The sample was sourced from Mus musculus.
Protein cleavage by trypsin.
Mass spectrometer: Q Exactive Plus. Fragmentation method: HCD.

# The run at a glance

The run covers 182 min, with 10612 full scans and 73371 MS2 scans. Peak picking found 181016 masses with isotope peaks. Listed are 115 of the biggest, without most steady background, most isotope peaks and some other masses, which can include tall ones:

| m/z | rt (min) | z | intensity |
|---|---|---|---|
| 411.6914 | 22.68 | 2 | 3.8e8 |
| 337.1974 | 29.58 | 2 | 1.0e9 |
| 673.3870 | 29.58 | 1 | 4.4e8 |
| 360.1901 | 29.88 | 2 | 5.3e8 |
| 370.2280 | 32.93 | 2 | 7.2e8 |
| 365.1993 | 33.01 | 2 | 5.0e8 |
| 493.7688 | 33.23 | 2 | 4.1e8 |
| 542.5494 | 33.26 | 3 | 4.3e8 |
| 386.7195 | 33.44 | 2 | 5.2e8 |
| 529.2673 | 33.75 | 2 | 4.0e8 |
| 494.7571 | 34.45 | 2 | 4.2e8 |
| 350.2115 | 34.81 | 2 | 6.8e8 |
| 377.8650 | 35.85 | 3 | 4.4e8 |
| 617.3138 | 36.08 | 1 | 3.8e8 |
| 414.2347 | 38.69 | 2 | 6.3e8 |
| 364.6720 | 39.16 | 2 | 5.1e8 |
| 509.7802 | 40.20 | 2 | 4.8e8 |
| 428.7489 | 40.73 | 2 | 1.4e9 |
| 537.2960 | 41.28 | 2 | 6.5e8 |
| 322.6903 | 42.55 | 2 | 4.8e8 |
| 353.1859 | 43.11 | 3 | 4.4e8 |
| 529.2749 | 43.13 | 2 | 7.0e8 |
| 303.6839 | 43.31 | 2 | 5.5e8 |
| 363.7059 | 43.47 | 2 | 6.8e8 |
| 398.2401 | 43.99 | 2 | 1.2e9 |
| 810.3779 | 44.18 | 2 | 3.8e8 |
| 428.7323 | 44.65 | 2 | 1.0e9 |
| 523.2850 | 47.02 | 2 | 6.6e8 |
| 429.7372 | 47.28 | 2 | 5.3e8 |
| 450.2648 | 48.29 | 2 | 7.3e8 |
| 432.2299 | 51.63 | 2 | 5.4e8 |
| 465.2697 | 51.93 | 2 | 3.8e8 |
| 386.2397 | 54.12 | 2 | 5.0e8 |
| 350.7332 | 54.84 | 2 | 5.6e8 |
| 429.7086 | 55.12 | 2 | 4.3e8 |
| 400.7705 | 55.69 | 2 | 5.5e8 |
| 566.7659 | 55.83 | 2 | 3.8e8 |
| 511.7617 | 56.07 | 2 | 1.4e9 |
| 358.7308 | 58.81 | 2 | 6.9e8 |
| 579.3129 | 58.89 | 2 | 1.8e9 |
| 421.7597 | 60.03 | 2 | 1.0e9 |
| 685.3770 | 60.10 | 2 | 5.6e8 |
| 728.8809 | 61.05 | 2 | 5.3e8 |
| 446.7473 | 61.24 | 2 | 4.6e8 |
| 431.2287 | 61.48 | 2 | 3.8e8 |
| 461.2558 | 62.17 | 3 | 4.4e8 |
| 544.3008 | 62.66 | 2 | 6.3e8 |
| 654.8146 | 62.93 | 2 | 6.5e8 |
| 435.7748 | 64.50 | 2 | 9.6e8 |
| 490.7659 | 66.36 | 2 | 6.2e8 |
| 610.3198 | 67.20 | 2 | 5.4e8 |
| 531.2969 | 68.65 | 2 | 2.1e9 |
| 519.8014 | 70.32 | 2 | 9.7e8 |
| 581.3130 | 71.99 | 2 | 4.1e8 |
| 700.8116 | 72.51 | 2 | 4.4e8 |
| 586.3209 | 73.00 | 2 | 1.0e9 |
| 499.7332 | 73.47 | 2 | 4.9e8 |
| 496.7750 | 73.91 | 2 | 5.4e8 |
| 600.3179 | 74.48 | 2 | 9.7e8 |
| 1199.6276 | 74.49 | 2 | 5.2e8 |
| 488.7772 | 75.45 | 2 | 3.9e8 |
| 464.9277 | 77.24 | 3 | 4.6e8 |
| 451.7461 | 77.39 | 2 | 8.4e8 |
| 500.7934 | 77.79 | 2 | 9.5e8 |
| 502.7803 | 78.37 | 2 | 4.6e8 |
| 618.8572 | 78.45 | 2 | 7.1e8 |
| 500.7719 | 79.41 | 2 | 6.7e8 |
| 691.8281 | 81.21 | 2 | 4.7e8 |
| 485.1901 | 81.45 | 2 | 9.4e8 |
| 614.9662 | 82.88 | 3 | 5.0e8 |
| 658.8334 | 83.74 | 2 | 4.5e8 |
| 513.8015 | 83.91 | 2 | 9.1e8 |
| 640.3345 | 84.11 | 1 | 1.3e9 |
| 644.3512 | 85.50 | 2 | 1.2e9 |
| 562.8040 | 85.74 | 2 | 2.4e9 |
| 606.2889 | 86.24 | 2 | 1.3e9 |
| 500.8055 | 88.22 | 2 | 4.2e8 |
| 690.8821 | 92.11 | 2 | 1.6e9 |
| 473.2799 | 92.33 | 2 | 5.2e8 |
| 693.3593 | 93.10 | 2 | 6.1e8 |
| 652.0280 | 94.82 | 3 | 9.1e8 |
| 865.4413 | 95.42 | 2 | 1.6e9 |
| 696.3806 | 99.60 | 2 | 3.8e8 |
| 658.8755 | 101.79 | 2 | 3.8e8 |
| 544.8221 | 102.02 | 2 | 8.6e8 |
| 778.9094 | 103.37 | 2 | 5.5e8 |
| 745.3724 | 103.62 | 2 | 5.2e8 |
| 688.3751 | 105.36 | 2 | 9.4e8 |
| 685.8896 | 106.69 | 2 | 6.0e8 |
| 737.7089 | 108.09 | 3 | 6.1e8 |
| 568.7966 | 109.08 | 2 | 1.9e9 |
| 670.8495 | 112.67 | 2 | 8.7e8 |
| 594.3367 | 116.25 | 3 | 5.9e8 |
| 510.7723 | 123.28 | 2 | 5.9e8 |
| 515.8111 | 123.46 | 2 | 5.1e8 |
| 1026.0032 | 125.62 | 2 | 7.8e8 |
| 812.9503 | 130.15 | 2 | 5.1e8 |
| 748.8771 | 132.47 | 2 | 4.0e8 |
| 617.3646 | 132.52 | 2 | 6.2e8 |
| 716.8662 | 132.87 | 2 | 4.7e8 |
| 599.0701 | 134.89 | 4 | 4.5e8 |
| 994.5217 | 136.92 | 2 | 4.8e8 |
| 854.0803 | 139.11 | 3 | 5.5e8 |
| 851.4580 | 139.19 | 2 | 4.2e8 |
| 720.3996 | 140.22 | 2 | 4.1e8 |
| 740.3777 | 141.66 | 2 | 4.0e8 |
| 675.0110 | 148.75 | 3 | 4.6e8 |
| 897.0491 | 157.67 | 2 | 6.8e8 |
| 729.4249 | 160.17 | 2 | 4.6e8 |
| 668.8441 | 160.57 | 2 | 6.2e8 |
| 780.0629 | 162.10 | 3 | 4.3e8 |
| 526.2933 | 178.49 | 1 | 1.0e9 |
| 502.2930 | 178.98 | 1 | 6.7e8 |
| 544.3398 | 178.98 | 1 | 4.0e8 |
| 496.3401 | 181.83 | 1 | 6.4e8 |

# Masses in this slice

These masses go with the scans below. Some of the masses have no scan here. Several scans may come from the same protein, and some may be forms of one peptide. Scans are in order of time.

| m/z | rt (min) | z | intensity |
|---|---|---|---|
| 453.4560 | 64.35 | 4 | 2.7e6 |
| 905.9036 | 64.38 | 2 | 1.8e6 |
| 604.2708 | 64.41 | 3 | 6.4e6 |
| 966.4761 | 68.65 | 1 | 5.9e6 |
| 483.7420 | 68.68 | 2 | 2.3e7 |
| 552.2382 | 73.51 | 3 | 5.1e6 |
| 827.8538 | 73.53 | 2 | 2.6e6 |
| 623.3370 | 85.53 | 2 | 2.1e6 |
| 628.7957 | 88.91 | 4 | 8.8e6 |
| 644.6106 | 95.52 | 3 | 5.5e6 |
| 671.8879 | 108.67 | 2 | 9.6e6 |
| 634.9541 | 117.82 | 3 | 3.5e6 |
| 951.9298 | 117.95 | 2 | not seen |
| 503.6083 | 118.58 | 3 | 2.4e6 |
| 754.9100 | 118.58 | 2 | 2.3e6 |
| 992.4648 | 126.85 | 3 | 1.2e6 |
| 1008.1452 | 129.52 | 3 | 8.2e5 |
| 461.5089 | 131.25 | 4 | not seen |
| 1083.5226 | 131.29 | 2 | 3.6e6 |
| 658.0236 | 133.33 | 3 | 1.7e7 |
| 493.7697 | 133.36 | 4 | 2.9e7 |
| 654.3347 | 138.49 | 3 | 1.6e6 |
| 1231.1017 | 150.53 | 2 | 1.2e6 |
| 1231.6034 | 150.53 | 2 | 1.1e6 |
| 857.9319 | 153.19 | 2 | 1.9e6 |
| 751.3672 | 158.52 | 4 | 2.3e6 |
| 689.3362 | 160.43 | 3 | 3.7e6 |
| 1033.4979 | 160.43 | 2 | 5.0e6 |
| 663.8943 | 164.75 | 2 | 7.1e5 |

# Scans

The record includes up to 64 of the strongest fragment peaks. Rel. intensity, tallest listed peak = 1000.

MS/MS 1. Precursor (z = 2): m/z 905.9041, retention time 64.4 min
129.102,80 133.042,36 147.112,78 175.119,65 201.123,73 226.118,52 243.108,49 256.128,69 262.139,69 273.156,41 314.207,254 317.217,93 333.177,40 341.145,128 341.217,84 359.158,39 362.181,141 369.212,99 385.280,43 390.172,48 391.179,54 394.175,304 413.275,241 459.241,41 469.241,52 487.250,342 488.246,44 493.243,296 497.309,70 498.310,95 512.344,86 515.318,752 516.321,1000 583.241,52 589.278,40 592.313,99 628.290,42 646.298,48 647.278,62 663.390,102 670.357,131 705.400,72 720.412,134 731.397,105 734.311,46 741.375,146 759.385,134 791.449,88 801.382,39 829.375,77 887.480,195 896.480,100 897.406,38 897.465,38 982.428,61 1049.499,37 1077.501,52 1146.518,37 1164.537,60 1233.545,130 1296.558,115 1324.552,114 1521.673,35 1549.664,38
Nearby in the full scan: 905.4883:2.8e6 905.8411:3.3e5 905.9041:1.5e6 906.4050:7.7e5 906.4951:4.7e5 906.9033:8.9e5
Candidate peptides: {"RC[Carbamidomethyl]HEFVTFSC[Carbamidomethyl]PGADK": 0.99}
Identified fragments: 129.102 is y1-H2O | 133.042 is C(cam) immonium | 147.112 is y1 | 262.139 is y2 | 333.177 is y3 | 469.241 is y5-H2O | 487.250 is y5 | 583.241 is b4 | 647.278 is y6 | 734.311 is y7 | 801.382 is a6 | 829.375 is b6 | 982.428 is y9 | 1146.518 is b9-H2O | 1296.558 is a10 | 1324.552 is b10 | 1521.673 is a13 | 1549.664 is b13

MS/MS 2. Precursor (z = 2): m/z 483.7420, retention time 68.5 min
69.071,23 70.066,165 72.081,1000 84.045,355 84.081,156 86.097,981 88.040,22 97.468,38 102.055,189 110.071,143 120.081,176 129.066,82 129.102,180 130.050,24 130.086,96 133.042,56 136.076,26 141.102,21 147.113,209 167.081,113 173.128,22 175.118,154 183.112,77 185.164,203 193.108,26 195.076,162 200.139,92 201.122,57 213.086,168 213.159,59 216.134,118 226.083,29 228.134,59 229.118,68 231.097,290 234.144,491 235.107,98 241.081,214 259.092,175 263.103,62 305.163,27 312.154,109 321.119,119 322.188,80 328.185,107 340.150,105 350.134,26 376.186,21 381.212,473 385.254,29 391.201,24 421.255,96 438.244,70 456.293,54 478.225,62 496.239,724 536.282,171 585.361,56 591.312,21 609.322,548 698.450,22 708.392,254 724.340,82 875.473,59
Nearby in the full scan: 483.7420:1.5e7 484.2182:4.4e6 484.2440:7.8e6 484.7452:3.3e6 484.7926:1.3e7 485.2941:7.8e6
Candidate peptides: {"EEVIDFSK": 0.99}
Identified fragments: 72.081 is V immonium | 84.045 is E-H2O immonium | 84.081 is K-NH3 immonium | 86.097 is L/I immonium | 88.040 is D immonium | 102.055 is a1 | 120.081 is F immonium | 129.102 is y1-H2O | 130.086 is y1-NH3 | 147.113 is y1 | 185.164 is internal VI-CO | 201.122 is internal EV-CO | 213.159 is internal VI | 216.134 is y2-H2O | 229.118 is internal EV | 231.097 is a2 | 234.144 is y2 | 235.107 is internal FS | 241.081 is b2-H2O | 259.092 is b2 | 263.103 is internal DF | 305.163 is y5^2 | 328.185 is internal VID | 340.150 is b3-H2O | 350.134 is internal DFS | 376.186 is internal IDF | 381.212 is y3 | 478.225 is y4-H2O | 496.239 is y4 | 591.312 is y5-H2O | 609.322 is y5 | 708.392 is y6

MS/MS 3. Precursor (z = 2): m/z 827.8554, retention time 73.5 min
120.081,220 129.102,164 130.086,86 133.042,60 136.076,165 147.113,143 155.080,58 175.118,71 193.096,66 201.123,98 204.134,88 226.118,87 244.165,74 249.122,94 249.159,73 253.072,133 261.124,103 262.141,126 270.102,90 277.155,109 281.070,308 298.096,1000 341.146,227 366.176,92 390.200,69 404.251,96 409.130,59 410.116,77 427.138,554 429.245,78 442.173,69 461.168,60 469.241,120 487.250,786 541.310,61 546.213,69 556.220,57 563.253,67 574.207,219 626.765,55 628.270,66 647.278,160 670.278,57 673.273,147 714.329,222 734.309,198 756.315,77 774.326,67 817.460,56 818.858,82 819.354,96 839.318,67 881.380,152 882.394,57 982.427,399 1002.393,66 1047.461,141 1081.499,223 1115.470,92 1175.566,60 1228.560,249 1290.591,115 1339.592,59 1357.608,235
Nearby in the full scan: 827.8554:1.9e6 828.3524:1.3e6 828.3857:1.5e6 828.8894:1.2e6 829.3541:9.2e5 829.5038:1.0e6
Against scan 1, the neutral mass is about 156.10 Da lighter. The peaks in common include scan 1's y1, y2, y5, y6, y7 and y9. Shifted by that mass: scan 1's b4 to 427.138 (b3 here), b6 to 673.273 (b5 here).
Candidate peptides: {"C[Carbamidomethyl]HEFVTFSC[Carbamidomethyl]PGADK": 0.99}
Identified fragments: 120.081 is F immonium | 129.102 is y1-H2O | 130.086 is y1-NH3 | 133.042 is a1 | 147.113 is y1 | 155.080 is internal PG | 201.123 is internal VT | 226.118 is internal PGA | 249.122 is internal TF | 262.141 is y2 | 270.102 is a2 | 298.096 is b2 | 341.146 is internal PGAD | 390.200 is y4 | 409.130 is b3-H2O | 427.138 is b3 | 469.241 is y5-H2O | 487.250 is y5 | 546.213 is a4 | 574.207 is b4 | 647.278 is y6 | 673.273 is b5 | 734.309 is y7 | 756.315 is b6-H2O | 774.326 is b6 | 881.380 is y8 | 982.427 is y9 | 1081.499 is y10 | 1228.560 is y11 | 1339.592 is y12-H2O | 1357.608 is y12

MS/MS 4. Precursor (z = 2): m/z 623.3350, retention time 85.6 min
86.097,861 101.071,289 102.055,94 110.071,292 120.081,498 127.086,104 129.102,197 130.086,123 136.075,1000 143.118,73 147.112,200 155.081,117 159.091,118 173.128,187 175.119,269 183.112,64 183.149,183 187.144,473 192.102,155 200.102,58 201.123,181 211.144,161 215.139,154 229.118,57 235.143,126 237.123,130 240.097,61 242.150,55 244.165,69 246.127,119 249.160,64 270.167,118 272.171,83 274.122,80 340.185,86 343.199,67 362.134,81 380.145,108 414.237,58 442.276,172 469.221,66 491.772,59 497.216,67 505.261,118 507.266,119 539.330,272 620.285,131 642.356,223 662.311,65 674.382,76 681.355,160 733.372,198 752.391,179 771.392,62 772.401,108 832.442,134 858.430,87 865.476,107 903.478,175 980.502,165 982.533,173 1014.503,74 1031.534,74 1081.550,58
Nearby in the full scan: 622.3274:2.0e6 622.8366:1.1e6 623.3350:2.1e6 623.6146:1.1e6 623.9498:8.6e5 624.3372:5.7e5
Candidate peptides: {"TLQAVLDSAAEK": 0.99}
Identified fragments: 86.097 is L/I immonium | 101.071 is Q immonium | 102.055 is E immonium | 129.102 is y1-H2O | 130.086 is y1-NH3 | 147.112 is y1 | 187.144 is a2 | 215.139 is b2 | 343.199 is b3 | 414.237 is b4 | 505.261 is y5 | 507.266 is y10-H2O^2 | 620.285 is y6 | 733.372 is y7 | 832.442 is y8 | 903.478 is y9 | 1014.503 is y10-NH3 | 1031.534 is y10 | 1081.550 is b11-H2O

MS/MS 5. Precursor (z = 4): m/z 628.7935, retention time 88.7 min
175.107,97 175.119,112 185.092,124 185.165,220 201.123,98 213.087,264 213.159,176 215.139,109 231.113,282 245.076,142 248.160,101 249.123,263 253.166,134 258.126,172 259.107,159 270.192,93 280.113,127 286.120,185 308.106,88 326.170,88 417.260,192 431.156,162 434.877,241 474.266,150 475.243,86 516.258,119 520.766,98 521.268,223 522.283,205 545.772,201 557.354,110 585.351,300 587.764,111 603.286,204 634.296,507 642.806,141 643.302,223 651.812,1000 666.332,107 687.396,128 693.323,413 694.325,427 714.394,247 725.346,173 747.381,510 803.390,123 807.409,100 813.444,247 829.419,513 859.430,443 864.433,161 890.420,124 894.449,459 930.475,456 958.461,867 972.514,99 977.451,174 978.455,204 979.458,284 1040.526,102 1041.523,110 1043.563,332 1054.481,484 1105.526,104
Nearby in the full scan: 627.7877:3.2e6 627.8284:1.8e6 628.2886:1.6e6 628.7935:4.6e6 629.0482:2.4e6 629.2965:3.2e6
Candidate peptides: {"[Carbamidomethyl]-RSQSSSLLDMGNMSASDLDVADR": 0.30}
Identified fragments: 175.119 is y1 | 516.258 is b4 | 603.286 is b5 | 803.390 is b7 | 890.420 is y8

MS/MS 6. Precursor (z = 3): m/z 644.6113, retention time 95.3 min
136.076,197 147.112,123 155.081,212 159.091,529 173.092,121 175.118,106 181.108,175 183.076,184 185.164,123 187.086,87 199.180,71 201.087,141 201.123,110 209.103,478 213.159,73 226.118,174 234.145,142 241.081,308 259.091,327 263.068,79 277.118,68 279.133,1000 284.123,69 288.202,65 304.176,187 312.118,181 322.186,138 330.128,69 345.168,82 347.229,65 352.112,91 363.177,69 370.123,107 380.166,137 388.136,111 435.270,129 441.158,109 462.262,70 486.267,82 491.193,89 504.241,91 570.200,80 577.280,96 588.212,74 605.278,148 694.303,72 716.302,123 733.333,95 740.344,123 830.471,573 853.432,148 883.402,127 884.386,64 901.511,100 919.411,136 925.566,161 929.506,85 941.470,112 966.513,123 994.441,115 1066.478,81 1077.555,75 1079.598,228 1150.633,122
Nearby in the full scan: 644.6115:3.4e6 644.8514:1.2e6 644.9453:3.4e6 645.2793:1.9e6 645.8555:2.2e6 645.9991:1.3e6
Candidate peptides: {"EAEEEFWQNQHPQPY": 0.90}
Identified fragments: 136.076 is Y immonium | 159.091 is W immonium | 173.092 is a2 | 183.076 is b2-H2O | 201.087 is b2 | 279.133 is y2 | 312.118 is b3-H2O | 330.128 is b3 | 363.177 is internal QHP | 370.123 is internal EEE-H2O | 380.166 is internal NQH | 388.136 is internal EEE | 441.158 is b4-H2O | 504.241 is y4 | 570.200 is b5-H2O | 588.212 is b5 | 883.402 is y7 | 994.441 is y8-NH3

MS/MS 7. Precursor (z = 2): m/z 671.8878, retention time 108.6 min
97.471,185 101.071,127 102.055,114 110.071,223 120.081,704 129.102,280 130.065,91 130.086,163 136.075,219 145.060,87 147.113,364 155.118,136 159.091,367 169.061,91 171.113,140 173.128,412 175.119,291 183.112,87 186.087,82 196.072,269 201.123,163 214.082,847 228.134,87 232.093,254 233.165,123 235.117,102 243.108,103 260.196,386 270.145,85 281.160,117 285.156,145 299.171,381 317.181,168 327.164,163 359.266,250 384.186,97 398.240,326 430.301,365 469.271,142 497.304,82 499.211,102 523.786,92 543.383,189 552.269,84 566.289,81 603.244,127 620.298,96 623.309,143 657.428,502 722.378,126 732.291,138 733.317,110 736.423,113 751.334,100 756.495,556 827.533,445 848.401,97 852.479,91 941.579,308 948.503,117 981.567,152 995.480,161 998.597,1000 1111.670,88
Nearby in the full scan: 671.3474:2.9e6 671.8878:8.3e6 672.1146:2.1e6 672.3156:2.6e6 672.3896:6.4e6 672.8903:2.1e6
Candidate peptides: {"GSSLGNAVNLAVLK": 0.99}
Identified fragments: 129.102 is y1-H2O | 130.086 is y1-NH3 | 145.060 is b2 | 147.113 is y1 | 171.113 is internal LG | 173.128 is internal SL-CO | 183.112 is internal SL-H2O | 186.087 is internal NA | 201.123 is internal SL | 214.082 is b3-H2O | 228.134 is internal NL | 232.093 is b3 | 243.108 is internal GNA | 260.196 is y2 | 285.156 is internal LGN | 299.171 is internal NLA | 327.164 is b4-H2O | 359.266 is y3 | 384.186 is b5-H2O | 398.240 is internal AVNL | 430.301 is y4 | 499.211 is b6-NH3 | 543.383 is y5 | 657.428 is y6 | 756.495 is y7 | 827.533 is y8 | 941.579 is y9 | 981.567 is y10-NH3 | 998.597 is y10

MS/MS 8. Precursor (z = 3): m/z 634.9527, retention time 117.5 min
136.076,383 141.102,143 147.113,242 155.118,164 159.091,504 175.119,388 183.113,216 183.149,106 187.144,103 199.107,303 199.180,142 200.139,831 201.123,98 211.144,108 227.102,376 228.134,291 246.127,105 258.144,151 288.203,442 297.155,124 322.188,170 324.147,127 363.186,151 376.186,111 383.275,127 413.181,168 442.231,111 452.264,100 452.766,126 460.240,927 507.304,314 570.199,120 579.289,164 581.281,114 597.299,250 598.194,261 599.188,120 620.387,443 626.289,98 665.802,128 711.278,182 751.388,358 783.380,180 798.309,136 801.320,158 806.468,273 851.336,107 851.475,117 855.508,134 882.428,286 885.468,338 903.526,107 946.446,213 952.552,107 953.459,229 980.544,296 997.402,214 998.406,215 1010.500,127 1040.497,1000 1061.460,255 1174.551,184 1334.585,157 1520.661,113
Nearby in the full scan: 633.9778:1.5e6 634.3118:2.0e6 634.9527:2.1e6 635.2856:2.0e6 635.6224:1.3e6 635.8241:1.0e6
Candidate peptides: {"[Carbamidomethyl]-VPEWC[Carbamidomethyl]LDYWHPSEK": 0.70}
Identified fragments: 136.076 is Y immonium | 147.113 is y1 | 159.091 is W immonium | 258.144 is y2-H2O | 363.186 is y3 | 413.181 is internal PEW | 442.231 is y4-H2O | 460.240 is y4 | 579.289 is y5-H2O | 597.299 is y5 | 783.380 is y6 | 801.320 is internal PEWC[Carbamidomethyl]LD | 946.446 is y7 | 1061.460 is y8 | 1174.551 is y9 | 1334.585 is y10 | 1520.661 is y11

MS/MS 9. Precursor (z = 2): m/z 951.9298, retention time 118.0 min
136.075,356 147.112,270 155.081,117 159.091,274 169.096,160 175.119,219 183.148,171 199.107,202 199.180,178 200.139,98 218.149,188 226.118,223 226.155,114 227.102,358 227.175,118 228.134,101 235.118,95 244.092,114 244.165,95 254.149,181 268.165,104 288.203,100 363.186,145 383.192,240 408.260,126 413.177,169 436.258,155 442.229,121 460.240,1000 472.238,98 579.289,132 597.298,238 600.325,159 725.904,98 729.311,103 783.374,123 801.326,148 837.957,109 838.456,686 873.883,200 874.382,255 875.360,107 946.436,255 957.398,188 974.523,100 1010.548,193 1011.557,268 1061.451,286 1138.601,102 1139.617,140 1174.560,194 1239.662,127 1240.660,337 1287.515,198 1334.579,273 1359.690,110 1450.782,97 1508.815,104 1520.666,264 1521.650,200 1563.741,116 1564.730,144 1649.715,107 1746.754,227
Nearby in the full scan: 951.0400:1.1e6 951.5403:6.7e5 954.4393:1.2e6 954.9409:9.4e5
Candidate peptides: {"[Carbamidomethyl]-VPEWC[Carbamidomethyl]LDYWHPSEK": 0.85}
Identified fragments: 136.075 is Y immonium | 147.112 is y1 | 159.091 is W immonium | 199.107 is internal PE-CO | 226.155 is a2 | 227.102 is internal PE | 235.118 is internal HP | 254.149 is b2 | 363.186 is y3 | 383.192 is b3 | 442.229 is y4-H2O | 460.240 is y4 | 579.289 is y5-H2O | 597.298 is y5 | 729.311 is b5 | 783.374 is y6 | 801.326 is internal PEWC[Carbamidomethyl]LD | 873.883 is y13^2 | 874.382 is y13^2 iso1 | 946.436 is y7 | 957.398 is b7 | 1061.451 is y8 | 1174.560 is y9 | 1334.579 is y10 | 1520.666 is y11 | 1649.715 is y12 | 1746.754 is y13

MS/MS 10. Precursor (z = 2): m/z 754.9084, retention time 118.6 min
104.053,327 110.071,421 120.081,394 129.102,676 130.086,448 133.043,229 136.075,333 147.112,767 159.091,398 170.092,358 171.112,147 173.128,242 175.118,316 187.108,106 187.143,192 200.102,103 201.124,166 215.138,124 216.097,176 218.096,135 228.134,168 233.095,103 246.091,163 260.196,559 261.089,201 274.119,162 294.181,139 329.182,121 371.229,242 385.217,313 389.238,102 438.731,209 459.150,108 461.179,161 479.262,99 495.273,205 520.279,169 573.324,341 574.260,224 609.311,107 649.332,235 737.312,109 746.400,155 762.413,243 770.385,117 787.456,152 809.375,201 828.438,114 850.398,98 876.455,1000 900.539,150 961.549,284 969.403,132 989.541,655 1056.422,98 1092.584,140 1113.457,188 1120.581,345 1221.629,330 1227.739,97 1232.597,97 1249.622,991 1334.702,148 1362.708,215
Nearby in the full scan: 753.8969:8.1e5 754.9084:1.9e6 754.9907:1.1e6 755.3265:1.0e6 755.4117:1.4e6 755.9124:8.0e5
Candidate peptides: {"RIN[Deamidated]YTINIMELK": 0.95}
Identified fragments: 104.053 is M immonium | 129.102 is y1-H2O | 130.086 is y1-NH3 | 136.075 is Y immonium | 147.112 is y1 | 187.143 is internal TI-CO | 215.138 is internal TI | 228.134 is internal IN | 233.095 is internal ME-CO | 260.196 is y2 | 261.089 is internal ME | 329.182 is internal TIN | 371.229 is y3-H2O | 385.217 is b3 | 389.238 is y3 | 438.731 is b7^2 | 495.273 is b8^2 | 520.279 is y4 | 649.332 is b5 | 746.400 is p-NH3^2 | 762.413 is b6 | 876.455 is b7 | 961.549 is a8 | 989.541 is b8 | 1092.584 is a9 | 1120.581 is b9 | 1221.629 is a10 | 1232.597 is b10-NH3 | 1249.622 is b10 | 1334.702 is y11-H2O | 1362.708 is b11

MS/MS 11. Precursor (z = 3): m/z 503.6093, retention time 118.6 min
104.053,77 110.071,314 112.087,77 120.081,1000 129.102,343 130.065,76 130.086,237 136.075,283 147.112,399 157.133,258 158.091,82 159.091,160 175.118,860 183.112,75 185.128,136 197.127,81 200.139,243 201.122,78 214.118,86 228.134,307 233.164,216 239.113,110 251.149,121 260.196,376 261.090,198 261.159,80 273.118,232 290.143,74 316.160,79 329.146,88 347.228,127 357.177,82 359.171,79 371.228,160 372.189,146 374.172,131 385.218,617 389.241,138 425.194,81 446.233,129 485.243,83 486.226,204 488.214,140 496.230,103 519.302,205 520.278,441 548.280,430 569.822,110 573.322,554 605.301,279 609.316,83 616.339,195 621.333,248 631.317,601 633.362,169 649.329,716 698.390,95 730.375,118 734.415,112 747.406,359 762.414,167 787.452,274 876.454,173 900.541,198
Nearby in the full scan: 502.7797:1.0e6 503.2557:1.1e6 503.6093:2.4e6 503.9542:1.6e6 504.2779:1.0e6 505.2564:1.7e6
The same neutral mass as scan 10, at another charge and at about the same time. Shared peaks include scan 10's b3, b5, b6, b7, y1, y2, y3 and y4.
Candidate peptides: {"RIN[Deamidated]YTINIMELK": 0.98}
Identified fragments: 104.053 is M immonium | 112.087 is R-NH3 immonium | 129.102 is y1-H2O | 130.086 is y1-NH3 | 136.075 is Y immonium | 147.112 is y1 | 260.196 is y2 | 316.160 is b5-H2O^2 | 359.171 is internal NIM | 371.228 is y3-H2O | 374.172 is internal IME | 385.218 is b3 | 389.241 is y3 | 488.214 is internal NIME | 520.278 is y4 | 548.280 is b4 | 616.339 is y5-NH3 | 621.333 is a5 | 631.317 is b5-H2O | 633.362 is y5 | 649.329 is b5 | 730.375 is y6-NH3 | 734.415 is a6 | 747.406 is y6 | 762.414 is b6 | 876.454 is b7

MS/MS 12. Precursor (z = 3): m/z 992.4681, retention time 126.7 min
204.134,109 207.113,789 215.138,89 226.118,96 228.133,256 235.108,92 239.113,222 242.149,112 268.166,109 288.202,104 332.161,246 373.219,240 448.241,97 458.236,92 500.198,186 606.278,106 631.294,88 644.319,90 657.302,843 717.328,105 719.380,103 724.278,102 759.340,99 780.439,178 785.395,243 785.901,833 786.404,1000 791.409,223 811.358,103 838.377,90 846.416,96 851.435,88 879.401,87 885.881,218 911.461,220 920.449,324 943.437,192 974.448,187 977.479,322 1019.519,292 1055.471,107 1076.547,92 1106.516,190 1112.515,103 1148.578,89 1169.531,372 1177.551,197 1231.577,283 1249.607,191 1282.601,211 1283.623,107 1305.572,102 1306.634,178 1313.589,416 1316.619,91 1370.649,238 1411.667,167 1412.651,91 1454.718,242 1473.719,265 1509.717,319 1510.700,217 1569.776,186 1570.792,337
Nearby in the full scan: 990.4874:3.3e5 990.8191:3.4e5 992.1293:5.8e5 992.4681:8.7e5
Candidate peptides: {"[Carbamidomethyl]-LLSQEEGEYFNVPVPPEGSEGNEELR": 0.30}
Identified fragments: 288.202 is y2 | 657.302 is y12^2 | 943.437 is b8 | 1106.516 is b9 | 1313.589 is y12 | 1412.651 is y13 | 1509.717 is y14

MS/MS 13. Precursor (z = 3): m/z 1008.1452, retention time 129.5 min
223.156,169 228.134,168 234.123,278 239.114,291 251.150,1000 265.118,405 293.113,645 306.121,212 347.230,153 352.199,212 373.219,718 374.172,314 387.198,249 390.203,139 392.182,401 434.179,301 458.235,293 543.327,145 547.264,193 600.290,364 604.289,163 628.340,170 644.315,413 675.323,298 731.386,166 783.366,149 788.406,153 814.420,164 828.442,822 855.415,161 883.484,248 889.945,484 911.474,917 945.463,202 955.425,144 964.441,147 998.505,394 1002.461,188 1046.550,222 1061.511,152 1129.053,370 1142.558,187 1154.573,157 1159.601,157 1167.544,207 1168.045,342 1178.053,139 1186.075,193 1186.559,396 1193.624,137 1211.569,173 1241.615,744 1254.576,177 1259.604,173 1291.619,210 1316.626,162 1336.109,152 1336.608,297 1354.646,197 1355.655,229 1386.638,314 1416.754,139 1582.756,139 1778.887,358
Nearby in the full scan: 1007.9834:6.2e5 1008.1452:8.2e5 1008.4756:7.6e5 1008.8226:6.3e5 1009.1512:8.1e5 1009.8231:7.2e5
Candidate peptides: {"IHTYSSPTFC[Carbamidomethyl]DHC[Carbamidomethyl]GSLLYGLIHQGMK": 0.90}
Identified fragments: 223.156 is a2 | 251.150 is b2 | 352.199 is b3 | 600.290 is y5 | 628.340 is y11-NH3^2 | 883.484 is y8 | 1002.461 is p-NH3^3 | 1046.550 is y9 | 1167.544 is y20^2 | 1168.045 is y20^2 iso1 | 1254.576 is y22^2 | 1336.109 is y23^2 | 1336.608 is y23^2 iso1 | 1386.638 is y24^2 | 1416.754 is y13

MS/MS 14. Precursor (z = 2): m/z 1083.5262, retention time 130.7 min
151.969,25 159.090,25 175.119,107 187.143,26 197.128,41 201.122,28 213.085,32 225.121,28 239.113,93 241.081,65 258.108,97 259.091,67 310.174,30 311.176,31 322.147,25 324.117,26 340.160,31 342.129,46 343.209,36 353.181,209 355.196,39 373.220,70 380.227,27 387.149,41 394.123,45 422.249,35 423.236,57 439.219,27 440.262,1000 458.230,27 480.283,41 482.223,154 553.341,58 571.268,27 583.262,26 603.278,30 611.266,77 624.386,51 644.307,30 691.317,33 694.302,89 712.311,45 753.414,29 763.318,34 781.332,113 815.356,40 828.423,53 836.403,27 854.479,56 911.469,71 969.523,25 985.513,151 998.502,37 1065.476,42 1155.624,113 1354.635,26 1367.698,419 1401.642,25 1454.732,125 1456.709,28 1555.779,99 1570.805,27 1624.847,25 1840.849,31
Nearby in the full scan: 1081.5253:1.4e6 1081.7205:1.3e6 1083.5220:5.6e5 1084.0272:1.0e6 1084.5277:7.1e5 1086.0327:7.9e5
Candidate peptides: {"[Gln->pyro-Glu]-QLQEETSPDGIMTEALPPAR": 0.99}
Identified fragments: 175.119 is y1 | 197.128 is a2 | 213.085 is internal PD | 225.121 is b2 | 241.081 is internal EE-H2O | 258.108 is internal QE | 259.091 is internal EE | 343.209 is y3 | 353.181 is b3 | 387.149 is internal QEE | 422.249 is y4-H2O | 423.236 is y4-NH3 | 440.262 is y4 | 482.223 is b4 | 553.341 is y5 | 611.266 is b5 | 624.386 is y6 | 694.302 is b6-H2O | 712.311 is b6 | 781.332 is b7-H2O | 854.479 is y8 | 985.513 is y9 | 1155.624 is y11 | 1367.698 is y13 | 1454.732 is y14 | 1555.779 is y15

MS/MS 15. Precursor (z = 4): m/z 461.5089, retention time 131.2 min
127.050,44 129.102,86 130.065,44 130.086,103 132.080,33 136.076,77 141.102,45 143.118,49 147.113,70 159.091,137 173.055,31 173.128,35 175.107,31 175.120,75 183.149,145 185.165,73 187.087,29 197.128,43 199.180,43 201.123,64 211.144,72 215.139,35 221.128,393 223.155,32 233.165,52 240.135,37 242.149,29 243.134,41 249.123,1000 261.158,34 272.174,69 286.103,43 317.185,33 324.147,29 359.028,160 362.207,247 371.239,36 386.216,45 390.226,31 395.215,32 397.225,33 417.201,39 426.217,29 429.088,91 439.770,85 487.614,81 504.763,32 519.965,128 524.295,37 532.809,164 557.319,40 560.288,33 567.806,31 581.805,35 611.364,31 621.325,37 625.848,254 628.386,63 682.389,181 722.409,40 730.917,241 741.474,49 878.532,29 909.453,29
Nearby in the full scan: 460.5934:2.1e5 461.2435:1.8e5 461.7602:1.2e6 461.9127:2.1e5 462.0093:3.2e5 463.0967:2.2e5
Candidate peptides: {"GDLPPLWWHIVTRPR": 0.99}
Identified fragments: 159.091 is W immonium | 173.055 is b2 | 175.120 is y1 | 272.174 is y2 | 371.239 is y6^2 | 390.226 is y12^4 | 397.225 is internal PLW | 439.770 is y7^2 | 487.614 is y11^3 | 519.965 is y12^3 | 524.295 is y8-NH3^2 | 532.809 is y8^2 | 611.364 is y5-NH3 | 625.848 is y9^2 | 628.386 is y5 | 682.389 is y10^2 | 722.409 is y11-NH3^2 | 730.917 is y11^2 | 741.474 is y6 | 878.532 is y7

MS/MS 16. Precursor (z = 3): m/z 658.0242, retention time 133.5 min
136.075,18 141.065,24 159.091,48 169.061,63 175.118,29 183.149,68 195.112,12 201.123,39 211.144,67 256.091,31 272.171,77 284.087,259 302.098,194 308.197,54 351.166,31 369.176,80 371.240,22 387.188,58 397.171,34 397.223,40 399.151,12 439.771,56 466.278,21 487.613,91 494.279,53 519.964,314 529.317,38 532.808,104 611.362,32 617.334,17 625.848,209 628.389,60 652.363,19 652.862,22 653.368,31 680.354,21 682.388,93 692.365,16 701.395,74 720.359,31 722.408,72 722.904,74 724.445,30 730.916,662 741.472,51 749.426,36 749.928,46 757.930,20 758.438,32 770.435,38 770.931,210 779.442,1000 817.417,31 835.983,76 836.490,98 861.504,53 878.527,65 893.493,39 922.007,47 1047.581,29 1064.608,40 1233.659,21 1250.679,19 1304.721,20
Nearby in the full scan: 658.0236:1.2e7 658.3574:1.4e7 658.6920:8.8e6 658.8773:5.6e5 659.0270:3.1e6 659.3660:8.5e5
Relative to scan 15, the neutral mass is about 129.04 Da heavier. Shared peaks include scan 15's y6, y6^2, y7, y7^2, y8^2, y9^2, y10^2 and y11^2. Moved by the same mass: scan 15's b2 to 302.098 (b3 here).
Candidate peptides: {"EGDLPPLWWHIVTRPR": 0.99}
Identified fragments: 159.091 is W immonium | 169.061 is b2-H2O | 175.118 is y1 | 183.149 is internal LP-CO | 195.112 is internal PP | 201.123 is internal VT | 211.144 is internal LP | 272.171 is y2 | 284.087 is b3-H2O | 302.098 is b3 | 308.197 is internal LPP | 371.240 is y6^2 | 397.171 is b4-H2O | 397.223 is internal PLW | 439.771 is y7^2 | 494.279 is internal PPLW | 529.317 is y4 | 532.808 is y8^2 | 611.362 is y5-NH3 | 617.334 is y9-NH3^2 | 625.848 is y9^2 | 628.389 is y5 | 680.354 is internal PPLWW | 682.388 is y10^2 | 720.359 is internal PLWWH | 722.408 is y11-NH3^2 | 722.904 is y11-NH3^2 iso1 | 724.445 is y6-NH3 | 730.916 is y11^2 | 741.472 is y6 | 770.435 is y12-H2O^2 | 770.931 is y12-NH3^2 | 779.442 is y12^2 | 817.417 is internal PPLWWH | 835.983 is y13^2 | 836.490 is y13^2 iso1 | 861.504 is y7-NH3 | 878.527 is y7 | 893.493 is y14^2 | 922.007 is y15^2 | 1047.581 is y8-NH3 | 1064.608 is y8 | 1233.659 is y9-NH3 | 1250.679 is y9

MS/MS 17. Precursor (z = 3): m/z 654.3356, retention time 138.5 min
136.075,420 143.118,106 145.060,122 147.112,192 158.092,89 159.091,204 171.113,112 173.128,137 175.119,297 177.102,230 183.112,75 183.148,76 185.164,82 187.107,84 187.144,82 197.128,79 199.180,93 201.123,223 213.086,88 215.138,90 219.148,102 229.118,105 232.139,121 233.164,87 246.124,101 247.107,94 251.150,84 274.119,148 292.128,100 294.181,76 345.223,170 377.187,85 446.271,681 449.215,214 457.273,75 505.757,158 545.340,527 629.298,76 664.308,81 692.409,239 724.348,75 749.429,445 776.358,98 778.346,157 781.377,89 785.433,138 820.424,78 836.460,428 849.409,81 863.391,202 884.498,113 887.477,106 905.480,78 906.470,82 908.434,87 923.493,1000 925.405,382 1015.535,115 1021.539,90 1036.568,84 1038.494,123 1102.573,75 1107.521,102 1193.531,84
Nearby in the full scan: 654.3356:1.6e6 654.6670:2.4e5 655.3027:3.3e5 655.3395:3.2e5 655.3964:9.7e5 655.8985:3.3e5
Candidate peptides: {"SGGPDLHNFISSGFVTLGR": 0.99}
Identified fragments: 143.118 is internal LG-CO | 145.060 is b2 | 158.092 is y1-NH3 | 171.113 is internal LG | 173.128 is internal IS-CO | 175.119 is y1 | 183.112 is internal IS-H2O | 187.144 is internal TL-CO | 197.128 is internal TL-H2O | 201.123 is internal IS | 213.086 is internal PD | 215.138 is internal TL | 229.118 is internal DL | 232.139 is y2 | 251.150 is internal LH | 274.119 is internal SGF-H2O | 292.128 is internal SGF | 345.223 is y3 | 446.271 is y4 | 545.340 is y5 | 664.308 is b7 | 692.409 is y6 | 749.429 is y7 | 778.346 is b8 | 836.460 is y8 | 905.480 is y9-H2O | 906.470 is y9-NH3 | 923.493 is y9 | 925.405 is b9 | 1036.568 is y10 | 1038.494 is b10 | 1107.521 is b11-H2O

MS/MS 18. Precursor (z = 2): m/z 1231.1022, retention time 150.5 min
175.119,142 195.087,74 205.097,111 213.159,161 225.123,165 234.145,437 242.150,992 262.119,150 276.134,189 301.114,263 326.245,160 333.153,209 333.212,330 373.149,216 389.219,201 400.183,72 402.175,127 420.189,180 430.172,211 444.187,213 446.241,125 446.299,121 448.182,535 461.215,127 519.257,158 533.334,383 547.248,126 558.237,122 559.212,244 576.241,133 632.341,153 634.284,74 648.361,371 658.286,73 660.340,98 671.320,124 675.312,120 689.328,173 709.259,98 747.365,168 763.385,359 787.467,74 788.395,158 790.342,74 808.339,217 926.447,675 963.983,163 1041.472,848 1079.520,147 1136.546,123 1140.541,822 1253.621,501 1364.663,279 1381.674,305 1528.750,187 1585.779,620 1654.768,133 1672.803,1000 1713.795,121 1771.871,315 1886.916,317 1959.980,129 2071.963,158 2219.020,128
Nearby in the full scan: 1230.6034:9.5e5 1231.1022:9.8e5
Candidate peptides: {"IQFGGAN[Deamidated]VSGFQIVDYDDSLVSK via the M+1 peak": 0.90}
Identified fragments: 205.097 is internal FG | 213.159 is internal IV | 225.123 is b2-NH3 | 234.145 is y2 | 242.150 is b2 | 262.119 is internal FGG | 276.134 is internal QF | 301.114 is internal GGAN[Deamidated] | 333.153 is internal QFG | 333.212 is y3 | 389.219 is b3 | 420.189 is internal SGFQ | 446.241 is b4 | 446.299 is y4 | 533.334 is y5 | 648.361 is y6 | 671.320 is b7-H2O | 689.328 is b7 | 763.385 is y7 | 788.395 is b8 | 926.447 is y8 | 1041.472 is y9 | 1079.520 is b11 | 1140.541 is y10 | 1253.621 is y11 | 1364.663 is y12-NH3 | 1381.674 is y12 | 1528.750 is y13 | 1585.779 is y14 | 1672.803 is y15 | 1771.871 is y16 | 1886.916 is y17 | 2071.963 is y20 | 2219.020 is y21

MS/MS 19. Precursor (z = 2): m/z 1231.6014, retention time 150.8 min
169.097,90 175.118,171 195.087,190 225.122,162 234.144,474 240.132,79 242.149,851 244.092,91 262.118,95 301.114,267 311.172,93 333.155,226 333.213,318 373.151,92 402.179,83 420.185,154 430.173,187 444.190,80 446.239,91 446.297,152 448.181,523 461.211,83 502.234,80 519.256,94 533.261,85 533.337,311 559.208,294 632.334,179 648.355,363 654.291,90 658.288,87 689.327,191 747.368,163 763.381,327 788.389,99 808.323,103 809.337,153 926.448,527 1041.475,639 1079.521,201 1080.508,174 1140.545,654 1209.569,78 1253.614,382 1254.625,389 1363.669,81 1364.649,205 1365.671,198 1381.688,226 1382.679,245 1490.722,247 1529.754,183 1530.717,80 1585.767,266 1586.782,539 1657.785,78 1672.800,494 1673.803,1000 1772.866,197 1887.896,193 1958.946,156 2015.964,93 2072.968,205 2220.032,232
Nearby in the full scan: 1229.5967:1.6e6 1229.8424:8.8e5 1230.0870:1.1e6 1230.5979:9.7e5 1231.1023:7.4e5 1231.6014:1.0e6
Candidate peptides: {"IQFGGAN[Deamidated]VSGFQIVDYDDSLVSK via the M+2 peak": 0.90}
Identified fragments: 225.122 is b2-NH3 | 234.144 is y2 | 242.149 is b2 | 244.092 is internal GAN[Deamidated] | 262.118 is internal FGG | 301.114 is internal GGAN[Deamidated] | 333.155 is internal QFG | 333.213 is y3 | 420.185 is internal SGFQ | 446.239 is b4 | 446.297 is y4 | 533.337 is y5 | 648.355 is y6 | 689.327 is b7 | 763.381 is y7 | 788.389 is b8 | 926.448 is y8 | 1041.475 is y9 | 1079.521 is b11 | 1140.545 is y10 | 1253.614 is y11 | 1254.625 is y11 iso1 | 1363.669 is y12-H2O | 1364.649 is y12-NH3 | 1381.688 is y12 | 1585.767 is y14 | 1586.782 is y14 iso1 | 1672.800 is y15 | 1673.803 is y15 iso1

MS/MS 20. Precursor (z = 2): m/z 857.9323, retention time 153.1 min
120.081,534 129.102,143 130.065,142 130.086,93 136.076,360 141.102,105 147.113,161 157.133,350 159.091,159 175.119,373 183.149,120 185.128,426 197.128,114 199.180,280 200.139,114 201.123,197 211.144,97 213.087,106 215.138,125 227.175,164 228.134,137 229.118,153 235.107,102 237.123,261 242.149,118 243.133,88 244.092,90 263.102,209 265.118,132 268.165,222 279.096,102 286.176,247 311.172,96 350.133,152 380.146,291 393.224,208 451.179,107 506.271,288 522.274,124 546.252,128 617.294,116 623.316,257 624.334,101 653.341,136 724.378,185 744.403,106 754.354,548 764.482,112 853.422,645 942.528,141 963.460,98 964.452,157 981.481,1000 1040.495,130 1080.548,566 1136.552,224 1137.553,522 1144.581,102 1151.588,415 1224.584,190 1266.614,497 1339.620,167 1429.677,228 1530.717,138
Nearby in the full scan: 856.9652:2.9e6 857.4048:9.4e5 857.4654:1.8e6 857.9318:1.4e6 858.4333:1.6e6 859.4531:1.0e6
Candidate peptides: {"ALTYDAVQVMTEAFR": 0.99}
Identified fragments: 120.081 is F immonium | 136.076 is Y immonium | 157.133 is a2 | 175.119 is y1 | 185.128 is b2 | 197.128 is internal LT-H2O | 200.139 is internal VQ-CO | 215.138 is internal LT | 228.134 is internal VQ | 237.123 is internal TY-CO | 265.118 is internal TY | 268.165 is b3-H2O | 279.096 is internal YD | 286.176 is b3 | 350.133 is internal YDA | 380.146 is internal TYD | 393.224 is y3 | 451.179 is internal TYDA | 546.252 is b5-H2O | 617.294 is b6-H2O | 623.316 is y5 | 754.354 is y6 | 853.422 is y7 | 964.452 is y8-NH3 | 981.481 is y8 | 1080.548 is y9 | 1151.588 is y10 | 1266.614 is y11 | 1429.677 is y12 | 1530.717 is y13

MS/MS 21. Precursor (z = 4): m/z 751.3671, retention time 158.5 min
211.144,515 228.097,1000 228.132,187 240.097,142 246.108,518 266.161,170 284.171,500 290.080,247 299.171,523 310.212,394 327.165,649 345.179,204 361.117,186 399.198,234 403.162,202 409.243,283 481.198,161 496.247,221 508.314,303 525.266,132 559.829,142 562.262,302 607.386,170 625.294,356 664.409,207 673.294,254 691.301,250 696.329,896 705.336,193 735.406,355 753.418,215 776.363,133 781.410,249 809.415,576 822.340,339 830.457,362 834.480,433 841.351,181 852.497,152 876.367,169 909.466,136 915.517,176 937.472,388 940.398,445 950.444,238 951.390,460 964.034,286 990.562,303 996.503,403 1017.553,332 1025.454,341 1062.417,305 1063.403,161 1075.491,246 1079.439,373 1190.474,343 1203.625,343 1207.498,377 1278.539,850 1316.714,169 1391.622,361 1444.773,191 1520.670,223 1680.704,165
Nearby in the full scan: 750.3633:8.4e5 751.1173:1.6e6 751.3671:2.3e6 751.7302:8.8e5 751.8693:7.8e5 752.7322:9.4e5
Candidate peptides: {"SGTVPTPLVVGLGAAC[Carbamidomethyl]ELAQQEMEYDHK via the M+2 peak": 0.99}
Identified fragments: 211.144 is internal PL | 228.097 is b3-H2O | 228.132 is internal GLG | 246.108 is b3 | 266.161 is y2-H2O | 284.171 is y2 | 290.080 is internal C[Carbamidomethyl]E | 299.171 is internal GLGA | 310.212 is internal PLV | 327.165 is b4-H2O | 345.179 is b4 | 361.117 is internal AC[Carbamidomethyl]E | 399.198 is y3 | 403.162 is y6-NH3^2 | 409.243 is internal PTPL | 508.314 is internal PTPLV | 525.266 is b6-H2O | 562.262 is y4 | 673.294 is y5-H2O | 691.301 is y5 | 696.329 is y11^2 | 735.406 is b8-H2O | 753.418 is b8 | 822.340 is y6 | 834.480 is b9-H2O | 852.497 is b9 | 876.367 is y14^2 | 940.398 is y16^2 | 951.390 is y7 | 990.562 is b11-H2O | 1025.454 is y18^2 | 1062.417 is y8-NH3 | 1079.439 is y8 | 1190.474 is y9-NH3 | 1207.498 is y9 | 1278.539 is y10 | 1391.622 is y11 | 1520.670 is y12 | 1680.704 is y13

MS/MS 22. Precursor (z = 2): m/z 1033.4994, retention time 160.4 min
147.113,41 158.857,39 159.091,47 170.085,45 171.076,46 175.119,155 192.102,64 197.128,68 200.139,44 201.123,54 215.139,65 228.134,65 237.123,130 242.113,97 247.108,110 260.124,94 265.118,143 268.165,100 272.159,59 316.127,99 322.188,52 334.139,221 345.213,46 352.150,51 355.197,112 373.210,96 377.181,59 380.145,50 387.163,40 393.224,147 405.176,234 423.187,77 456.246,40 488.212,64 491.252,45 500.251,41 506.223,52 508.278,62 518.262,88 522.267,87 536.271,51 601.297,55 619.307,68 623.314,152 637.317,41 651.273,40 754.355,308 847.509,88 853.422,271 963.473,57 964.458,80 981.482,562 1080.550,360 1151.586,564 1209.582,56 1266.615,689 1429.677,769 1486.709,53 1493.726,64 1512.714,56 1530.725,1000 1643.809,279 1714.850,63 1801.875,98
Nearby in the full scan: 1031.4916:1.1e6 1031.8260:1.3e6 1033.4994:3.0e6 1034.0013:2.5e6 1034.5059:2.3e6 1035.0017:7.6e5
Relative to scan 20, the neutral mass is about 351.13 Da heavier. The peaks in common include that scan's y6, y7, y8, y9, y10, y11, y12 and y13. Shifted by that mass: scan 20's b2 to 536.271 (b5 here), b3 to 637.317 (b6 here).
Candidate peptides: {"YTSALTYDAVQVMTEAFR": 0.99}
Identified fragments: 175.119 is y1 | 197.128 is internal LT-H2O | 200.139 is internal VQ-CO | 215.139 is internal LT | 228.134 is internal VQ | 237.123 is a2 | 242.113 is internal TSA-H2O | 247.108 is b2-H2O | 260.124 is internal TSA | 265.118 is b2 | 272.159 is internal SAL | 322.188 is y2 | 334.139 is b3-H2O | 352.150 is b3 | 373.210 is internal TSAL | 380.145 is internal TYD | 393.224 is y3 | 405.176 is b4-H2O | 423.187 is b4 | 508.278 is a5 | 518.262 is b5-H2O | 522.267 is y4 | 536.271 is b5 | 619.307 is b6-H2O | 623.314 is y5 | 637.317 is b6 | 754.355 is y6 | 853.422 is y7 | 963.473 is y8-H2O | 964.458 is y8-NH3 | 981.482 is y8 | 1080.550 is y9 | 1151.586 is y10 | 1266.615 is y11 | 1429.677 is y12 | 1512.714 is y13-H2O | 1530.725 is y13 | 1643.809 is y14 | 1714.850 is y15 | 1801.875 is y16

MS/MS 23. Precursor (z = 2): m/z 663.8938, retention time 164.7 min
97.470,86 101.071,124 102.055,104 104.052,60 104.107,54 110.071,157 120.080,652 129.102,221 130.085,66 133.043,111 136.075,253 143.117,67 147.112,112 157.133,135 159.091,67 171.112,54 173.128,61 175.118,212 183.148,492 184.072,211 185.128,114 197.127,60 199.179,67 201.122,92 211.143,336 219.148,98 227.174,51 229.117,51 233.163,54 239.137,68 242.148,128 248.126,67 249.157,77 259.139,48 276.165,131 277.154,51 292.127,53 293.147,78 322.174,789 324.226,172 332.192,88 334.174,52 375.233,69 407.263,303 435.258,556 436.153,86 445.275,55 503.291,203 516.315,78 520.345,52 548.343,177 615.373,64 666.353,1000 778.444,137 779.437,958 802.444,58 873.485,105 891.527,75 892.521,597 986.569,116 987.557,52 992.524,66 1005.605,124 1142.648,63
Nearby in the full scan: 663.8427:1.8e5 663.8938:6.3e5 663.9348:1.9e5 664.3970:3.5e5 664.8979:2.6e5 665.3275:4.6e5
Candidate peptides: {"[Gln->pyro-Glu]-QLPLLLYQVTR": 0.99}
Identified fragments: 101.071 is Q immonium | 136.075 is Y immonium | 173.128 is internal VT-CO | 175.118 is y1 | 183.148 is internal LP-CO | 197.127 is a2 | 199.179 is internal LL-CO | 201.122 is internal VT | 211.143 is internal LP | 227.174 is internal LL | 249.157 is internal LY-CO | 259.139 is y2-NH3 | 276.165 is y2 | 277.154 is internal LY | 292.127 is internal YQ | 322.174 is b3 | 324.226 is internal LPL | 375.233 is y3 | 407.263 is a4 | 435.258 is b4 | 503.291 is y4 | 520.345 is a5 | 548.343 is b5 | 666.353 is y5 | 779.437 is y6 | 892.521 is y7 | 1005.605 is y8

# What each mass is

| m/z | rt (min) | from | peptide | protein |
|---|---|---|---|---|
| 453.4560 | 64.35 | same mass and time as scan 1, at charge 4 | RC[Carbamidomethyl]HEFVTFSC[Carbamidomethyl]PGADK | Prkcb (or a close relative) |
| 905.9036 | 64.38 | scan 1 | RC[Carbamidomethyl]HEFVTFSC[Carbamidomethyl]PGADK | Prkcb (or a close relative) |
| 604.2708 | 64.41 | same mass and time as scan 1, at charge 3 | RC[Carbamidomethyl]HEFVTFSC[Carbamidomethyl]PGADK | Prkcb (or a close relative) |
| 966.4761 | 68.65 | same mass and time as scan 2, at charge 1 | EEVIDFSK | Gria2 (or a close relative) |
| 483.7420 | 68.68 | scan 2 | EEVIDFSK | Gria2 (or a close relative) |
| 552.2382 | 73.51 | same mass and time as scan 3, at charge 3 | C[Carbamidomethyl]HEFVTFSC[Carbamidomethyl]PGADK | Prkcb (or a close relative) |
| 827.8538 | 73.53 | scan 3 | C[Carbamidomethyl]HEFVTFSC[Carbamidomethyl]PGADK | Prkcb (or a close relative) |
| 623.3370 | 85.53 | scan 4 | TLQAVLDSAAEK | Gria2 |
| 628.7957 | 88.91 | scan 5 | [Carbamidomethyl]-RSQSSSLLDMGNMSASDLDVADR (only a guess) | Exoc1, if the peptide is right |
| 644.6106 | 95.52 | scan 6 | EAEEEFWQNQHPQPY | Ndufb9 |
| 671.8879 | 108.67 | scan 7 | GSSLGNAVNLAVLK | Gria2 |
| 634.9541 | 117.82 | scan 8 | [Carbamidomethyl]-VPEWC[Carbamidomethyl]LDYWHPSEK (uncertain) | Ndufb9, if the peptide is right |
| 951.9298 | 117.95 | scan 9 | [Carbamidomethyl]-VPEWC[Carbamidomethyl]LDYWHPSEK | Ndufb9 |
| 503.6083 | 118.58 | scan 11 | RIN[Deamidated]YTINIMELK | Gria2 |
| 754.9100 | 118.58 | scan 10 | RIN[Deamidated]YTINIMELK | Gria2 |
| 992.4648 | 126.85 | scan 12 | [Carbamidomethyl]-LLSQEEGEYFNVPVPPEGSEGNEELR (only a guess) | Prkcb, if the peptide is right |
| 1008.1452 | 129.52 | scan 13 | IHTYSSPTFC[Carbamidomethyl]DHC[Carbamidomethyl]GSLLYGLIHQGMK | Prkcb |
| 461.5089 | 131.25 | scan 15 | GDLPPLWWHIVTRPR | Ndufb9 |
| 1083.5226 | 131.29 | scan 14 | [Gln->pyro-Glu]-QLQEETSPDGIMTEALPPAR | Ndufb9 |
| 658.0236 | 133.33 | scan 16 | EGDLPPLWWHIVTRPR | Ndufb9 |
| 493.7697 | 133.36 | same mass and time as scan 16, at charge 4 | EGDLPPLWWHIVTRPR | Ndufb9 |
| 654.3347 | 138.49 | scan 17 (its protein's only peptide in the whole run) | SGGPDLHNFISSGFVTLGR | Shisa6 (rests on one peptide) |
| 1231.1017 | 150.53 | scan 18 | IQFGGAN[Deamidated]VSGFQIVDYDDSLVSK via the M+1 peak | Gria2 |
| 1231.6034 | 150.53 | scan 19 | IQFGGAN[Deamidated]VSGFQIVDYDDSLVSK via the M+2 peak | Gria2 |
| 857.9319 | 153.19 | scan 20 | ALTYDAVQVMTEAFR | Gria2 |
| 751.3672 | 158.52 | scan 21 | SGTVPTPLVVGLGAAC[Carbamidomethyl]ELAQQEMEYDHK via the M+2 peak | Nfs1 |
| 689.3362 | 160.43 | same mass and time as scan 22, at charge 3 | YTSALTYDAVQVMTEAFR | Gria2 |
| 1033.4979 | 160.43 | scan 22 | YTSALTYDAVQVMTEAFR | Gria2 |
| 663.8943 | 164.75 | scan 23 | [Gln->pyro-Glu]-QLPLLLYQVTR | Pars2 |

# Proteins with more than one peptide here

- Scans 1, 3 and 13: 3 peptides of Protein kinase C beta type (Prkcb, P68404). These scans cover residues 77-91 and 106-131 of its 671 residues. 2 of the peptides could also come from a close relative. Scan 12 may belong here too.
- Scans 2, 4, 7, 10, 11, 18, 19, 20 and 22: 7 peptides of Glutamate receptor 2 (Gria2, P23819). These scans cover residues 160-171, 250-272, 295-312, 368-379, 507-514 and 760-773 of its 883 residues. 1 of the peptides could also come from a close relative.
- Scans 6, 9, 14, 15 and 16: 5 peptides of NADH dehydrogenase [ubiquinone] 1 beta subcomplex subunit 9 (Ndufb9, Q9CQJ8). These scans cover residues 66-80, 99-112, 139-158 and 160-175 of its 179 residues. Scan 8 may belong here too.